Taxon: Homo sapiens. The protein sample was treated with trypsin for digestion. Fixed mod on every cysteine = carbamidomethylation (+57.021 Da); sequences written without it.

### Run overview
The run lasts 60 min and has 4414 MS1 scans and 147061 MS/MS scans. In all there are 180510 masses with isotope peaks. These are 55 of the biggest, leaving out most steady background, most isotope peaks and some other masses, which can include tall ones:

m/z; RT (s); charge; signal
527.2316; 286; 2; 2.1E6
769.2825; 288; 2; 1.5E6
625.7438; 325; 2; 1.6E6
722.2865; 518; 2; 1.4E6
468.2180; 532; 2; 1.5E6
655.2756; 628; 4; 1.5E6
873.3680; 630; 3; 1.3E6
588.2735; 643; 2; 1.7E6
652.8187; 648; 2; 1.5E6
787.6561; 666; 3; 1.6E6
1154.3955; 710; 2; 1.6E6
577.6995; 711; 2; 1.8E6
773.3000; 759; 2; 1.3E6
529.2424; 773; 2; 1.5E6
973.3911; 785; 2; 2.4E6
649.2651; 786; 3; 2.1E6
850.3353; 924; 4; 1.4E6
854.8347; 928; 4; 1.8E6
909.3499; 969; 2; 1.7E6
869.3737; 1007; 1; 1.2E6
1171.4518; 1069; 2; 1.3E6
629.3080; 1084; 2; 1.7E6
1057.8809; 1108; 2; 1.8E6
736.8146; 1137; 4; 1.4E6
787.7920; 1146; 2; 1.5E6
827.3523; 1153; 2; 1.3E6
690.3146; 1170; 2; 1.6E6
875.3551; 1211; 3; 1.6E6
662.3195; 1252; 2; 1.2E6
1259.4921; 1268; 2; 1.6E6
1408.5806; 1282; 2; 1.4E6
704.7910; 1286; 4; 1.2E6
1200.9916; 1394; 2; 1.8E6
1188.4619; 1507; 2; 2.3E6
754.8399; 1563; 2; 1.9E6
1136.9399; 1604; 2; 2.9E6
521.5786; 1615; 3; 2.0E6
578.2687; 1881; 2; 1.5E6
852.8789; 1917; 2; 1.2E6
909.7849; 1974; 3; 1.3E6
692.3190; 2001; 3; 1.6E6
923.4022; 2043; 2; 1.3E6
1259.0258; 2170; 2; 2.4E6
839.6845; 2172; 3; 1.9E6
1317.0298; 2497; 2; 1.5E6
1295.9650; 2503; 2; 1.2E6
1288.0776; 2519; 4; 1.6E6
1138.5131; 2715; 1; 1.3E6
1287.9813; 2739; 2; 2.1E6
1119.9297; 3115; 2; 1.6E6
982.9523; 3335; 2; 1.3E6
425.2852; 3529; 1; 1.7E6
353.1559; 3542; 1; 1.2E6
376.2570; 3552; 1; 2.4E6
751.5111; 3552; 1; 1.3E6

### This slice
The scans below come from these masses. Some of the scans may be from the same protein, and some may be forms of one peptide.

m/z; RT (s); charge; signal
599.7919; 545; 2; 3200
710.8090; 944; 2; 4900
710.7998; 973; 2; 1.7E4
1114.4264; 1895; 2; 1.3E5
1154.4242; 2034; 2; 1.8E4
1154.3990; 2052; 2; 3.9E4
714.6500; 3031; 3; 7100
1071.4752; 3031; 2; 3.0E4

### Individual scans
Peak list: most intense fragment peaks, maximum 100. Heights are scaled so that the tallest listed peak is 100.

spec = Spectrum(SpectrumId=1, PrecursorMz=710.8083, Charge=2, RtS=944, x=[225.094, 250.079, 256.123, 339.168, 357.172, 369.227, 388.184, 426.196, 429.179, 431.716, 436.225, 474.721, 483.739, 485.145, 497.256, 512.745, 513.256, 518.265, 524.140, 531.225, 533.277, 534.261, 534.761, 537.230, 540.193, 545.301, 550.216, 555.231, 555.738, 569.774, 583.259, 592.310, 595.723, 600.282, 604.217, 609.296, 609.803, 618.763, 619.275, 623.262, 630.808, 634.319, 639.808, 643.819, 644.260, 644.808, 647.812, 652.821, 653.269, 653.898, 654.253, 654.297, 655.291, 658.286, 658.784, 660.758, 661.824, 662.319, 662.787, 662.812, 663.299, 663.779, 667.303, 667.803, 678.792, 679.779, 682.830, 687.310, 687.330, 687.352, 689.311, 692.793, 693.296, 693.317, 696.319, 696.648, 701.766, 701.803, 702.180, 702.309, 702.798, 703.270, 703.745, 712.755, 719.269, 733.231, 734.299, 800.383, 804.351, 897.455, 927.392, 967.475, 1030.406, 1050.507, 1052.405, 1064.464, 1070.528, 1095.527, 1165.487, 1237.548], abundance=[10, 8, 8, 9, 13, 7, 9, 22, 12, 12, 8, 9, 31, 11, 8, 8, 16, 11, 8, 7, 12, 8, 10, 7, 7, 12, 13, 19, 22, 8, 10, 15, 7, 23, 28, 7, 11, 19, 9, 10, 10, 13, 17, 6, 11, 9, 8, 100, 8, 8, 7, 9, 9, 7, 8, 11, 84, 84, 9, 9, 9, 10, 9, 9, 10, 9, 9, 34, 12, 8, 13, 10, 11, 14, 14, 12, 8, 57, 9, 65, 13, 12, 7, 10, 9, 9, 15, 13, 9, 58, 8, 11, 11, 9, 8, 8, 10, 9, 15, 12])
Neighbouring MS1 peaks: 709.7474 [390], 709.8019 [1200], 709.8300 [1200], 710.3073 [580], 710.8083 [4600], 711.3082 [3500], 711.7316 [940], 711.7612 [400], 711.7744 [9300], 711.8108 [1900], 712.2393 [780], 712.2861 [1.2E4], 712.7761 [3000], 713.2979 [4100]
Interpreted peaks:
y(4)	513.256
y(5) +S	600.282
y(6) +S	687.310
y(8) +PI	897.455
y(9) +S(+79.97)	1064.464
y(10) +T	1165.487
y(10)^2	583.259
y(11)^2 +A	618.763
y(12)^2 +P	667.303
b(4)	357.172
b(7) +S(+79.97)PI	734.299
y(9)-H3PO4^2	483.739
y(10)-H3PO4^2	534.261
y(11)-H3PO4^2	569.774
y(12)-H2O^2	658.286
y(12)-NH3^2	658.784
b(4)-H2O	339.168
b(5)-H3PO4	426.196
prec-H3PO4^2	661.824
prec-H2O^2	701.803
prec-NH3^2	702.309
y(10)-H3PO4^2 13C	534.761
y(12)^2 13C	667.803
Putative peptide: SPATS(+79.97)PISSNSHR (0.99)

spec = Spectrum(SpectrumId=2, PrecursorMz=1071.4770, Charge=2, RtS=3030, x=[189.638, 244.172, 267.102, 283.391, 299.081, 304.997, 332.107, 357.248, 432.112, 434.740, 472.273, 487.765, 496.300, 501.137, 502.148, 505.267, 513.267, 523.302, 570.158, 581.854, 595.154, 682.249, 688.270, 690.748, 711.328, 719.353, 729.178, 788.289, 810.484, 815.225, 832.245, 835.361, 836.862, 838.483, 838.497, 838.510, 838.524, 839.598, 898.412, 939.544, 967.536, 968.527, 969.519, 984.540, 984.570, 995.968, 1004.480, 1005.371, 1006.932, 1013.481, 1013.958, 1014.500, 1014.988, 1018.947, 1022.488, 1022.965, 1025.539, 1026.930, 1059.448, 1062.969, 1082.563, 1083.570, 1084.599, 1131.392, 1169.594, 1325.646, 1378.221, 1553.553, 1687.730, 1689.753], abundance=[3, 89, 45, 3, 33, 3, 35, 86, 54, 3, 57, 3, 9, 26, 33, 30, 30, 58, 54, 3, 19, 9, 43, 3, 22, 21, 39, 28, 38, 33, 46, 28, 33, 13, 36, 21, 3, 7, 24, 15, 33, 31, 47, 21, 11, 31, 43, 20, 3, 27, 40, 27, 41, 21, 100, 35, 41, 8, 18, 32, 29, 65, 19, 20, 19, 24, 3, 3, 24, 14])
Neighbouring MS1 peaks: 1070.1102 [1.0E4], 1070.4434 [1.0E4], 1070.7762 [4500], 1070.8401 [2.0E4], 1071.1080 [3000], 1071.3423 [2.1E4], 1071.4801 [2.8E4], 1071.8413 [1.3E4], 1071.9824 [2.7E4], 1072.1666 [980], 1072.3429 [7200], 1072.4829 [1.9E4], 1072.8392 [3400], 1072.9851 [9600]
Interpreted peaks:
y(3) +IPK	357.248
y(4) +D	472.273
b(7)	838.497
b(8) +E	967.536
b(9) +D	1082.563
b(10) +S	1169.594
b(12)-H2O	1325.646
b(15)-H3PO4	1687.730
a(8)	939.544
prec-H3PO4^2	1022.488
prec-NH3^2	1062.969
internal EDS	332.107
Putative peptide: RPTLAWLEDSSSCS(+79.97)DIPK (0.45); alternatively RPTLAWLEDSSS(+79.97)CSDIPK (0.25); alternatively RPTLAWLEDSS(+79.97)SCSDIPK (0.20)

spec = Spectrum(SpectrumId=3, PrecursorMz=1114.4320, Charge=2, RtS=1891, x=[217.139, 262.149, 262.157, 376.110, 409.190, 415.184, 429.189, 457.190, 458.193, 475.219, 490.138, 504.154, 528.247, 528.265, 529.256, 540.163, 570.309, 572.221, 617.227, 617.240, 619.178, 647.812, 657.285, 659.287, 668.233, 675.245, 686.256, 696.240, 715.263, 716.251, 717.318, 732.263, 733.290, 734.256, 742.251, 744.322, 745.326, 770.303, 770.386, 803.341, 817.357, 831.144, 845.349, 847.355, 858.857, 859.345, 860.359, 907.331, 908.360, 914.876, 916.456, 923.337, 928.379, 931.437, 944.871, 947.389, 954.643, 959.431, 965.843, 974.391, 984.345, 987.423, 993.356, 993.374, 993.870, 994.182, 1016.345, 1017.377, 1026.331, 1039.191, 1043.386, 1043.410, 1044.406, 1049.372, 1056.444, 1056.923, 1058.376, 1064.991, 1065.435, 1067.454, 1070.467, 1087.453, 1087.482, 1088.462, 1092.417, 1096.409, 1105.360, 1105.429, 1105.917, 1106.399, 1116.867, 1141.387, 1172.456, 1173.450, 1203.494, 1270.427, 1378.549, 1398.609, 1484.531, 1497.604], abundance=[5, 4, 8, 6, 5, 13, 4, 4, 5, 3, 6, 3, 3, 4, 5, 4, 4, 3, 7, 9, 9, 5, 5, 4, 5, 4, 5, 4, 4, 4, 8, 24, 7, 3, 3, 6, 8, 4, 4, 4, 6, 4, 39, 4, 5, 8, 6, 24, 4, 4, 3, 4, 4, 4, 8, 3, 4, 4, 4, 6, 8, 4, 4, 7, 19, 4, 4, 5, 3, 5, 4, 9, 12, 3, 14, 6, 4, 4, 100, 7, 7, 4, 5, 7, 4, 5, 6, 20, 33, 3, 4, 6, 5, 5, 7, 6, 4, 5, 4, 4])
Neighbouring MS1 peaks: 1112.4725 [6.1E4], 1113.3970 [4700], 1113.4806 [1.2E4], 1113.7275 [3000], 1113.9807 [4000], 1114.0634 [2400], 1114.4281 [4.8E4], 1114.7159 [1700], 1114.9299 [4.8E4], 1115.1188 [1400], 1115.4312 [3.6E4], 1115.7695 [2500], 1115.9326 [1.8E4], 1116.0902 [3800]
Interpreted peaks:
y(2) +SR	262.149
y(4) +EH	528.247
y(5) +E	657.285
y(6) +S	744.322
y(7) +D	859.345
y(9) +DS(+79.97)	1141.387
y(10) +E	1270.427
y(15)^2	907.331
y(17)^2 +GD	993.374
b(4)	415.184
b(6) +SD	617.240
b(7) +D	732.263
b(8) +L	845.349
b(10) +LE	1087.482
b(13) +DS(+79.97)D	1484.531
y(8)-H3PO4	928.379
y(9)-H3PO4	1043.410
y(10)-H3PO4	1172.456
y(12)-H3PO4	1398.609
y(17)-H2O^2	984.345
y(18)-NH3^2	1049.372
a(8)	817.357
prec-H3PO4^2	1065.435
prec-H2O^2	1105.429
prec-NH3^2	1105.917
y(9)-H3PO4 13C	1044.406
y(10)-H3PO4 13C	1173.450
Putative peptide: LEGDSDDLLEDS(+79.97)DSEEHSR (0.99)

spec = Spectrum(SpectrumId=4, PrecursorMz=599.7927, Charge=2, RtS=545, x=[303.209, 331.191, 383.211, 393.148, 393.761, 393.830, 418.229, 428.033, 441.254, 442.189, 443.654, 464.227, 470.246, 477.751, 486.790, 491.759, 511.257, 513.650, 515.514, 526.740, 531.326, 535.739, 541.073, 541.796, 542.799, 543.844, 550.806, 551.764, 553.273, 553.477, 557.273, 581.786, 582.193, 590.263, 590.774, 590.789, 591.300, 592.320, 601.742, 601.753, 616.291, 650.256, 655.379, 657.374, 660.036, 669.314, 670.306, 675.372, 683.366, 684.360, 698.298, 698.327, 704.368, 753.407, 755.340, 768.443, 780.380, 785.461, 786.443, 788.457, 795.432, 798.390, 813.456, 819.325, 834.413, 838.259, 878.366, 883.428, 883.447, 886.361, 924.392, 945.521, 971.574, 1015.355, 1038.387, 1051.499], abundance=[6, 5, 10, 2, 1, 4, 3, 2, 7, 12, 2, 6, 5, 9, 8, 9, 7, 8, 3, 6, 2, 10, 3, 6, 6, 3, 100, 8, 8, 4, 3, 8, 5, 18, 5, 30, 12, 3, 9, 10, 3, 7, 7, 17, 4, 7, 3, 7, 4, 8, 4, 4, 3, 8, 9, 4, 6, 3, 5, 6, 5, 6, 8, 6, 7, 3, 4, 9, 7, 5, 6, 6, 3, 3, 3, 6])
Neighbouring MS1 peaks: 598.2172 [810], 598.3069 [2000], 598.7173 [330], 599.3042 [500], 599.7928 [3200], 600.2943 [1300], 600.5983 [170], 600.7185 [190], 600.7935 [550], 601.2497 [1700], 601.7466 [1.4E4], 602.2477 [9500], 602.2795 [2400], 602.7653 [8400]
Interpreted peaks:
y(2) +RK	303.209
y(4) +LD	531.326
y(5) +S(+79.97)	698.327
y(6) +G	755.340
y(7) +K	883.447
y(8)^2 +V	491.759
b(9)^2	526.740
y(6)-H3PO4	657.374
y(7)-H3PO4	785.461
y(9)-H3PO4	971.574
b(6)-H2O	650.256
b(7)-H3PO4	683.366
b(8)-H3PO4	798.390
b(8)-H2O	878.366
b(9)-H3PO4^2	477.751
prec-H3PO4^2	550.806
prec-H2O^2	590.789
Putative peptide: ESVKGS(+79.97)LDRK (0.99)

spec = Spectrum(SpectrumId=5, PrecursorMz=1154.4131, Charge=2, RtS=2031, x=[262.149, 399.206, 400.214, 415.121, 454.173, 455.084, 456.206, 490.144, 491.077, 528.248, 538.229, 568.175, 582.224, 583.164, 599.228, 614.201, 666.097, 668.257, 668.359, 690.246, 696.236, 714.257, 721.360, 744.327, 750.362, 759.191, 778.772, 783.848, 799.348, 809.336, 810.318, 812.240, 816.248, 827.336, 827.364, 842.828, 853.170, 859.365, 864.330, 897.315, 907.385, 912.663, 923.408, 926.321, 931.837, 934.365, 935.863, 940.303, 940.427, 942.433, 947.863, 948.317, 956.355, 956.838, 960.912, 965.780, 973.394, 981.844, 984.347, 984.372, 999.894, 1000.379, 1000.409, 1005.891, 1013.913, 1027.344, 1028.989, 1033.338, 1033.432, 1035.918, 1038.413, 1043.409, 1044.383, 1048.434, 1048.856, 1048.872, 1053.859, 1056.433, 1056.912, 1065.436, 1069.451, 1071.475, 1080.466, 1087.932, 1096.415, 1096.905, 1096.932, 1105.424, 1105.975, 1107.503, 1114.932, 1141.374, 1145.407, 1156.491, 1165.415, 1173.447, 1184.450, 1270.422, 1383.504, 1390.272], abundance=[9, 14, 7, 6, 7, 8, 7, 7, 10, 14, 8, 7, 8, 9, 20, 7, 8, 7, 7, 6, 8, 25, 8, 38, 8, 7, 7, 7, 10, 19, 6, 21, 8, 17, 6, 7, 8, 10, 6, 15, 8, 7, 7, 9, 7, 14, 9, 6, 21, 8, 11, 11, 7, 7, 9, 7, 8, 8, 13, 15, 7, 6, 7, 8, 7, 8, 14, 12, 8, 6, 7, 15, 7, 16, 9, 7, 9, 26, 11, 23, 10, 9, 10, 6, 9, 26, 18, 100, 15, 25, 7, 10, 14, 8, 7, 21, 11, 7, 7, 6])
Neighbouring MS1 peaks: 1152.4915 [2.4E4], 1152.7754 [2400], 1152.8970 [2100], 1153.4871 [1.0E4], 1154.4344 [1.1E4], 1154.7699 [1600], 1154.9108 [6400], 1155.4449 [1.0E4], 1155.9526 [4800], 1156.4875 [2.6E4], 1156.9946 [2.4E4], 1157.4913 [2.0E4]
Relative to scan 3, the neutral mass is about 79.96 Da heavier. The peaks in common include scan 3's y(2), y(4), y(6), y(7), y(9) and y(10). Shifted by that mass, divided by the ion's charge: that scan's b(7) to 812.240, y(17)^2 to 1033.338.
Interpreted peaks:
y(2) +SR	262.149
y(3) +H	399.206
y(4) +E	528.248
y(6) +SE	744.327
y(7) +D	859.365
y(9) +DS(+79.97)	1141.374
y(10) +E	1270.422
y(11) +L	1383.504
y(17)^2	1033.338
b(7)	812.240
b(9) +LL	1038.413
y(9)-H3PO4	1043.409
y(17)-H3PO4^2	984.372
y(18)-H3PO4^2	1048.872
b(6)-H3PO4	599.228
b(7)-H3PO4	714.257
b(8)-H3PO4	827.336
b(9)-H3PO4	940.427
b(10)-H3PO4	1069.451
prec-H3PO4^2	1105.424
prec-H2O^2	1145.407
Putative peptide: LEGDS(+79.97)DDLLEDS(+79.97)DSEEHSR (0.99)

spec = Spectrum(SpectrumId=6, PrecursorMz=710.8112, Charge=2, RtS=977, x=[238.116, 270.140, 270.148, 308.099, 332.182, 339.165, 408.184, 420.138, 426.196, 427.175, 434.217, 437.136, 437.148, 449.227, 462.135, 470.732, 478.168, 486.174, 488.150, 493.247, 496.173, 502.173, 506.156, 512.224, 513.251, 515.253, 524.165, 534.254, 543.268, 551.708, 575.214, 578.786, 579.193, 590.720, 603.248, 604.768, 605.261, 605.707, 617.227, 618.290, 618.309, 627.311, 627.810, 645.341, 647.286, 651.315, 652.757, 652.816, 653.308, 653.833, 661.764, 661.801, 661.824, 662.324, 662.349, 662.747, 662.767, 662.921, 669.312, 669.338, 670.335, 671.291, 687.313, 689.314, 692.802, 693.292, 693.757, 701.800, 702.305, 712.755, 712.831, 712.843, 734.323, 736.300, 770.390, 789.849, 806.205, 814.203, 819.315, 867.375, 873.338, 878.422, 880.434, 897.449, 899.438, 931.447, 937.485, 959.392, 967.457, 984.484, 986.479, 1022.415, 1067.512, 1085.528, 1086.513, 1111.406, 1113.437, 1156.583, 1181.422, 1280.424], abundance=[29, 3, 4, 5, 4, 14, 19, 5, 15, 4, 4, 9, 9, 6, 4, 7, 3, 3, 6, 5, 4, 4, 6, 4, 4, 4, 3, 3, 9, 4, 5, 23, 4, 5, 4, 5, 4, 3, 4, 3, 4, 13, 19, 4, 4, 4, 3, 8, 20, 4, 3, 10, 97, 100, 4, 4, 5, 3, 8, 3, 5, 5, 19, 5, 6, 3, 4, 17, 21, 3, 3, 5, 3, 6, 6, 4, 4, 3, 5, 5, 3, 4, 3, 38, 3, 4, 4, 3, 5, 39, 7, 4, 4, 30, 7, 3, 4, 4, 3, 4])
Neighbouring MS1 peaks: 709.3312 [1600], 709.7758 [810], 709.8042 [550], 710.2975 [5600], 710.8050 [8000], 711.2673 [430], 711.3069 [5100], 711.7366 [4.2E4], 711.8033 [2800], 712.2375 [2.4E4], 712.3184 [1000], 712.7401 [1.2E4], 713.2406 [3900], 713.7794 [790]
The same precursor as scan 1. A modification may sit on another residue here, which would move the fragments between the two sites. Recurring here: that scan's y(4), y(6) and y(8).
Interpreted peaks:
y(4)	513.251
y(6) +SS	687.313
y(8) +PI	897.449
y(8)^2	449.227
y(9) +S	984.484
y(10) +T	1085.528
y(10)^2	543.268
y(11)^2 +A	578.786
y(12)^2 +P	627.311
b(10)	1022.415
y(9)-NH3	967.457
y(10)-H2O	1067.512
y(12)-H2O^2	618.309
b(3)-H3PO4	238.116
b(4)-H3PO4	339.165
b(5)-H3PO4	426.196
a(3)	308.099
prec-H3PO4^2	661.824
prec-H2O^2	701.800
prec-NH3^2	702.305
y(12)^2 13C	627.810
prec-H3PO4^2 13C	662.324
Putative peptide: S(+79.97)PATSPISSNSHR (0.99)

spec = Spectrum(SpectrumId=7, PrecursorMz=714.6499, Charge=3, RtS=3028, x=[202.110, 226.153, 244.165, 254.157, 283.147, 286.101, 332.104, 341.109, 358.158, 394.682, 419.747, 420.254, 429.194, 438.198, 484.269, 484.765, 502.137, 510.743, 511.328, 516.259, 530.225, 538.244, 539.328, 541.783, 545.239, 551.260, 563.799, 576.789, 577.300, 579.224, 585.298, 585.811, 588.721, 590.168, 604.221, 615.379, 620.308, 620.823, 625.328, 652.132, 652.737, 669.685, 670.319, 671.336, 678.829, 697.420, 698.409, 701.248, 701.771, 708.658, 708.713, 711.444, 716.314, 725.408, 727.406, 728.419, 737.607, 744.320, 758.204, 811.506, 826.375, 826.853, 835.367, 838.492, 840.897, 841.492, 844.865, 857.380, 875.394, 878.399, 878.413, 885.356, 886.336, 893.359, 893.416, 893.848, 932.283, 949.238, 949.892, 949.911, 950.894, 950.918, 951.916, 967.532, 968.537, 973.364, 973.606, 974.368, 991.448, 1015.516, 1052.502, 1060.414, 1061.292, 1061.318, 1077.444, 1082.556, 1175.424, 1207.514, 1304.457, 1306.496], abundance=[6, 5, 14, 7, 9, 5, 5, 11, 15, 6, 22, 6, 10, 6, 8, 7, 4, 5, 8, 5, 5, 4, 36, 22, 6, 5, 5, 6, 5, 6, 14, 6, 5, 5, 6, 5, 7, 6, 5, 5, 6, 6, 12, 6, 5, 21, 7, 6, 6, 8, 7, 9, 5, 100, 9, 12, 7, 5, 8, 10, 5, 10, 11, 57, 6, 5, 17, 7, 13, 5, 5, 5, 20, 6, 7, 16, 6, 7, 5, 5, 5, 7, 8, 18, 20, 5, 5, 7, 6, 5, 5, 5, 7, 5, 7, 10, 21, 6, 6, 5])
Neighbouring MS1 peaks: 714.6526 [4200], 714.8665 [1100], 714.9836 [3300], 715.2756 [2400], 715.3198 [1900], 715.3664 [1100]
Interpreted peaks:
y(2) +PK	244.165
y(7)	886.336
y(8) +S	973.364
y(10) +DS	1175.424
y(11) +E	1304.457
y(11)^2	652.737
b(2) +RP	254.157
b(5) +TLA	539.328
b(6) +W	725.408
b(7) +L	838.492
b(7)^2	419.747
b(8) +E	967.532
b(8)^2	484.269
b(9) +D	1082.556
b(9)^2	541.783
b(10)^2 +S	585.298
b(15)^2	893.359
b(16)^2 +I	949.911
y(2)-H2O	226.153
y(7)-H3PO4^2	394.682
y(8)-H3PO4	875.394
y(8)-H3PO4^2	438.198
y(10)-H3PO4	1077.444
b(10)-NH3^2	576.789
b(11)-NH3^2	620.308
prec-H2O^3	708.658
internal LED	358.158
b(8) 13C	968.537
Putative peptide: RPTLAWLEDSSSCS(+79.97)DIPK (0.75); alternatively RPTLAWLEDSSS(+79.97)CSDIPK (0.25)

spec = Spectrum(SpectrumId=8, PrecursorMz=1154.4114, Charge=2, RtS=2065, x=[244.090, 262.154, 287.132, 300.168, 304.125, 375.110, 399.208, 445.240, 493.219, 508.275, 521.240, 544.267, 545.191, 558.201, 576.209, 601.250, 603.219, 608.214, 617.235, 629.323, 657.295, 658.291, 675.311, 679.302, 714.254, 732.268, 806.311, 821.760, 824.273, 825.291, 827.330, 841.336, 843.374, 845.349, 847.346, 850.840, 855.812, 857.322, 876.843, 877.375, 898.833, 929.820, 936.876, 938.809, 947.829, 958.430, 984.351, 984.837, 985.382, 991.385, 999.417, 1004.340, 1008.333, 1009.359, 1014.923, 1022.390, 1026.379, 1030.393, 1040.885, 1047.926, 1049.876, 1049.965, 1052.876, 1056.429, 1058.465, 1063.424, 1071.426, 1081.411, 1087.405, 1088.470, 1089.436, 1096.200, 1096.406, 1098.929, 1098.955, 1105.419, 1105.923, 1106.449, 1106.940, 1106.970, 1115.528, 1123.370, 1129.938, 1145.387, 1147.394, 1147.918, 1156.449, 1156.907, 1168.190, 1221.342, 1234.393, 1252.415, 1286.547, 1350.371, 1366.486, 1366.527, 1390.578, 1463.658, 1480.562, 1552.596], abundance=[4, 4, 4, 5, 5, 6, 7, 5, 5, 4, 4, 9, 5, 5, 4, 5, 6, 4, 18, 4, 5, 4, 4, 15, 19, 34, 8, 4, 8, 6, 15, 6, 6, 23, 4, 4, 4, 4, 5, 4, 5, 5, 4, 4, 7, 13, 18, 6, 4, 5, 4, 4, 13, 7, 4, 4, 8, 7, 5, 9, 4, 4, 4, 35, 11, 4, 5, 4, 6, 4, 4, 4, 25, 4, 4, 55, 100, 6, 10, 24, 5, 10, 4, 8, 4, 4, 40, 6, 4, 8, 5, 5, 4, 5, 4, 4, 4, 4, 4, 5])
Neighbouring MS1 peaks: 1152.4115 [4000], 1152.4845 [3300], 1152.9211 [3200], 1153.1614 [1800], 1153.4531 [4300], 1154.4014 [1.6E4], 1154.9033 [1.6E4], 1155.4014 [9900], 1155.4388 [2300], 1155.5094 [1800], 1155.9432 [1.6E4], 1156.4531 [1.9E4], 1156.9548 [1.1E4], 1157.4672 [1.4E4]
Compared with scan 3, this peptide measures about 79.96 Da heavier. The peaks in common include scan 3's b(6), b(7), b(8), y(2) and y(5). Shifted by that mass: scan 3's y(9) to 1221.342, y(10) to 1350.371.
Interpreted peaks:
y(2) +SR	262.154
y(3) +H	399.208
y(5) +EE	657.295
y(9)	1221.342
y(10) +E	1350.371
b(6)	617.235
b(7) +D	732.268
b(8) +L	845.349
b(9) +L	958.430
y(7)-H3PO4	841.336
y(8)-H3PO4	1008.333
y(9)-H3PO4	1123.370
y(10)-H3PO4	1252.415
y(15)-NH3^2	938.809
y(17)-H3PO4^2	984.351
b(7)-H2O	714.254
b(8)-H2O	827.330
prec-H3PO4^2	1105.419
prec-H2O^2	1145.387
internal GDSD	375.110
prec-H3PO4^2 13C	1105.923
Putative peptide: LEGDSDDLLEDS(+79.97)DS(+79.97)EEHSR (0.98)

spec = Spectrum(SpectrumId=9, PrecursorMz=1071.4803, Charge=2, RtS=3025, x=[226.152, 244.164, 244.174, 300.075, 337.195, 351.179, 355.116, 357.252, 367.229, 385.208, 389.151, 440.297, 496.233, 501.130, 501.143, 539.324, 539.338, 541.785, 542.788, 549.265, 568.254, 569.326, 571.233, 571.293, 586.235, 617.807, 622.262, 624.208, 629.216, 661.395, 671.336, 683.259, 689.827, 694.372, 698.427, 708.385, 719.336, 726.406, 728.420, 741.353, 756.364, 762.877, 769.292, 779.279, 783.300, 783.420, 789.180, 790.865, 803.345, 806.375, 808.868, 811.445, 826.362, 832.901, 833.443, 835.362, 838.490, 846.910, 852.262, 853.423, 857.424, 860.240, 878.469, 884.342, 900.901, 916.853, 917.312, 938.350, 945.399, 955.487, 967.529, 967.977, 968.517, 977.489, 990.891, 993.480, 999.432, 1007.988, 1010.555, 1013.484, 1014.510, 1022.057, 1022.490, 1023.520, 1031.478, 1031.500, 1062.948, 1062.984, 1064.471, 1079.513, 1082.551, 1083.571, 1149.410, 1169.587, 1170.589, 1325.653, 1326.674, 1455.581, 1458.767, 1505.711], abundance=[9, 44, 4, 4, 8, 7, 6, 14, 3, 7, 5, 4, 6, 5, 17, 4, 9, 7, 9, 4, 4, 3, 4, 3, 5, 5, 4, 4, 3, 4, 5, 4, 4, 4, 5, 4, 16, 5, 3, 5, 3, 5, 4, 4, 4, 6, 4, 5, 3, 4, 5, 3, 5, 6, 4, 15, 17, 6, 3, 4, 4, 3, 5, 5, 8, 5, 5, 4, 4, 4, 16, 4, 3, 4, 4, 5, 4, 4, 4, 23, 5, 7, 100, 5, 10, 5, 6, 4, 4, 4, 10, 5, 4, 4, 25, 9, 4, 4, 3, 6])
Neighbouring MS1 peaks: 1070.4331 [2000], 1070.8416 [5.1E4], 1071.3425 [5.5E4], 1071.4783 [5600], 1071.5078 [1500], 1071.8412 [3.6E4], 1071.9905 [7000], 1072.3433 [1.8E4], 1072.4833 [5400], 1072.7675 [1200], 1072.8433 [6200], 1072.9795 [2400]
Interpreted peaks:
y(2) +PK	244.164
y(3) +I	357.252
y(6) +CSD	719.336
y(7) +S	806.375
b(5)	539.324
b(7) +WL	838.490
b(8) +E	967.529
b(9) +D	1082.551
b(9)^2	541.785
b(10) +S	1169.587
y(2)-H2O	226.152
b(3)-H2O	337.195
b(6)-NH3	708.385
b(12)-H3PO4	1325.653
b(15)-H2O^2	884.342
b(16)-H3PO4^2	900.901
prec-H3PO4^2	1022.490
prec-NH3^2	1062.984
Putative peptide: RPTLAWLEDSS(+79.97)SCSDIPK (0.60); alternatively RPTLAWLEDSSS(+79.97)CSDIPK (0.35); alternatively RPTLAWLEDS(+79.97)SSCSDIPK (0.05)

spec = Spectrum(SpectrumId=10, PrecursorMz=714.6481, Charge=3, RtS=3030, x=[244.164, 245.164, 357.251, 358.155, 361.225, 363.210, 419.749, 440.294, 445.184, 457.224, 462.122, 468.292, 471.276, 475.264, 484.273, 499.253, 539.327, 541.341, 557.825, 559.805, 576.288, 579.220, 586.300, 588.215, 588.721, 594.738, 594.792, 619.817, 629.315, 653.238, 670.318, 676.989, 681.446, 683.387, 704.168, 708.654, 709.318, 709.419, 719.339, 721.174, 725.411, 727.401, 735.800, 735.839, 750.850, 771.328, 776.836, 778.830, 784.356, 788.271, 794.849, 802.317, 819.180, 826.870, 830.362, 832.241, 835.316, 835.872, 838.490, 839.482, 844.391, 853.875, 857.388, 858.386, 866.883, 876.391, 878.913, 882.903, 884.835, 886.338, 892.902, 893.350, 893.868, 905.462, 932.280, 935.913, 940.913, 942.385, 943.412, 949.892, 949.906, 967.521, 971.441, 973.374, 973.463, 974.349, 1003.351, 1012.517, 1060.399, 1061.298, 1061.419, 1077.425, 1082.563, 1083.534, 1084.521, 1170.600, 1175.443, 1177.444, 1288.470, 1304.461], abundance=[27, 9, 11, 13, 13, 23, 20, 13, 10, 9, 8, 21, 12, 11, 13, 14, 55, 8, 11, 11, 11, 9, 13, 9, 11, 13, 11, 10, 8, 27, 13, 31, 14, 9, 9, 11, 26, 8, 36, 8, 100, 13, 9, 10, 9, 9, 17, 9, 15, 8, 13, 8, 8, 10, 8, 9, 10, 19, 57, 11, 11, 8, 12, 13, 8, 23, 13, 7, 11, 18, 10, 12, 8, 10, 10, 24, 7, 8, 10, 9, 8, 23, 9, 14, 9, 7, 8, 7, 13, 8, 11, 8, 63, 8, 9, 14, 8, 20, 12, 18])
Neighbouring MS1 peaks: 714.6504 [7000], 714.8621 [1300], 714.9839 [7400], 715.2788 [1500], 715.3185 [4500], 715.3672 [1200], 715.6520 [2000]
Interpreted peaks:
y(2) +PK	244.164
y(3) +I	357.251
y(6) +CSD	719.339
y(7) +S(+79.97)	886.338
y(8) +S	973.374
y(9) +S	1060.399
y(10) +D	1175.443
y(10)^2	588.215
y(11) +E	1304.461
y(13)^2 +WL	802.317
b(4)	468.292
b(5) +A	539.327
b(6) +W	725.411
b(6)^2	363.210
b(7) +L	838.490
b(7)^2	419.749
b(8) +E	967.521
b(8)^2	484.273
b(9) +D	1082.563
b(15)^2	893.350
b(16)^2 +I	949.906
y(10)-H2O^2	579.220
y(16)-H2O^2	935.913
b(8)-H2O^2	475.264
b(10)-H2O^2	576.288
b(11)-H2O^2	619.817
b(15)-NH3^2	884.835
b(16)-H2O^2	940.913
a(4)	440.294
prec-H2O^3	708.654
y(10)^2 13C	588.721
Putative peptide: RPTLAWLEDSSS(+79.97)CSDIPK (0.70); alternatively RPTLAWLEDSS(+79.97)SCSDIPK (0.20); alternatively RPTLAWLEDSSSCS(+79.97)DIPK (0.05)

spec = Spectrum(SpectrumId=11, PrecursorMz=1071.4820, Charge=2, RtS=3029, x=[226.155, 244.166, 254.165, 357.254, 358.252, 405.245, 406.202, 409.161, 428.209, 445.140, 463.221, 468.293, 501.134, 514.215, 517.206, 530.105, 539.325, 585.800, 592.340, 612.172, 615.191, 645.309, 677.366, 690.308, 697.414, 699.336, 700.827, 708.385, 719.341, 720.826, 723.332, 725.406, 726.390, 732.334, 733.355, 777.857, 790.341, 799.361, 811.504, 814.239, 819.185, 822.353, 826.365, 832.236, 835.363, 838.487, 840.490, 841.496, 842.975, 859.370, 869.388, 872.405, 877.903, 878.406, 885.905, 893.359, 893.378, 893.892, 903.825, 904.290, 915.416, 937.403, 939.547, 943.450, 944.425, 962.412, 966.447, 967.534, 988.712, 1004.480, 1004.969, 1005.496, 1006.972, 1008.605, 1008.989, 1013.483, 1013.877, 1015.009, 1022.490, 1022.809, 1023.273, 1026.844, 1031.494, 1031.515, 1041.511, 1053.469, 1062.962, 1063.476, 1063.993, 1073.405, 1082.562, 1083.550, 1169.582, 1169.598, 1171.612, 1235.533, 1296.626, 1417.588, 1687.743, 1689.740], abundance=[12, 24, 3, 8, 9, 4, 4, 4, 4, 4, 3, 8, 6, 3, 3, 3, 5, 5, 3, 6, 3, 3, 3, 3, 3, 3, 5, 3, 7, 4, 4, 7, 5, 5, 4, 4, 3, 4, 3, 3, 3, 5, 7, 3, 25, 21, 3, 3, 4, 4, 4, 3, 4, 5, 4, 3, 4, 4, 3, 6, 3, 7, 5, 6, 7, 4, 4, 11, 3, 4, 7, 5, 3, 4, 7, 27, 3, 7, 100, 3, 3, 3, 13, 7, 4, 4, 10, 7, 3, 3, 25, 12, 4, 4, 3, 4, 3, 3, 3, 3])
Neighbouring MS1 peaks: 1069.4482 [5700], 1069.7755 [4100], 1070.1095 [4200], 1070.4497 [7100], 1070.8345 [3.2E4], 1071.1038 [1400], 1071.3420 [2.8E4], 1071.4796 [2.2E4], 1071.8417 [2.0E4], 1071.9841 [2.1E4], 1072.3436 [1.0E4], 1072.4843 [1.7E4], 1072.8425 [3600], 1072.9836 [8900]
Interpreted peaks:
y(2) +PK	244.166
y(3) +I	357.254
y(6) +CSD	719.341
b(2) +RP	254.165
b(4) +TL	468.293
b(5) +A	539.325
b(6) +W	725.406
b(7) +L	838.487
b(8) +E	967.534
b(9) +D	1082.562
b(10) +S	1169.598
b(15)^2	893.359
y(2)-H2O	226.155
y(9)-H3PO4	962.412
y(17)-H3PO4^2	944.425
b(6)-NH3	708.385
b(15)-H3PO4	1687.743
a(6)	697.414
a(8)	939.547
prec-H3PO4^2	1022.490
prec-NH3^2	1062.962
Putative peptide: RPTLAWLEDSS(+79.97)SCSDIPK (0.45); alternatively RPTLAWLEDSSS(+79.97)CSDIPK (0.45)

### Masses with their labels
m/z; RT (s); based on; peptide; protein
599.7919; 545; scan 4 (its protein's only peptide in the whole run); ESVKGS(+79.97)LDRK; DCUN1D1 (rests on one peptide)
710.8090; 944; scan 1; SPATS(+79.97)PISSNSHR; BIRC6
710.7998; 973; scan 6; S(+79.97)PATSPISSNSHR; BIRC6
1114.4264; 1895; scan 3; LEGDSDDLLEDS(+79.97)DSEEHSR; BIRC6
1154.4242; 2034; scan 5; LEGDS(+79.97)DDLLEDS(+79.97)DSEEHSR; BIRC6
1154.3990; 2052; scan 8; LEGDSDDLLEDS(+79.97)DS(+79.97)EEHSR; BIRC6
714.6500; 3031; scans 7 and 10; RPTLAWLEDSSSCS(+79.97)DIPK (site uncertain); BIRC6
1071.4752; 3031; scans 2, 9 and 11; RPTLAWLEDSS(+79.97)SCSDIPK (site uncertain); BIRC6

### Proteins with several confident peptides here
- Scans 1, 2, 3, 5, 6, 7, 8, 9, 10 and 11: 3 peptides of Dual E2 ubiquitin-conjugating enzyme/E3 ubiquitin-protein ligase BIRC6 (BIRC6, Q9NR09). These scans cover residues 451-487 and 577-589 of its 4857 residues.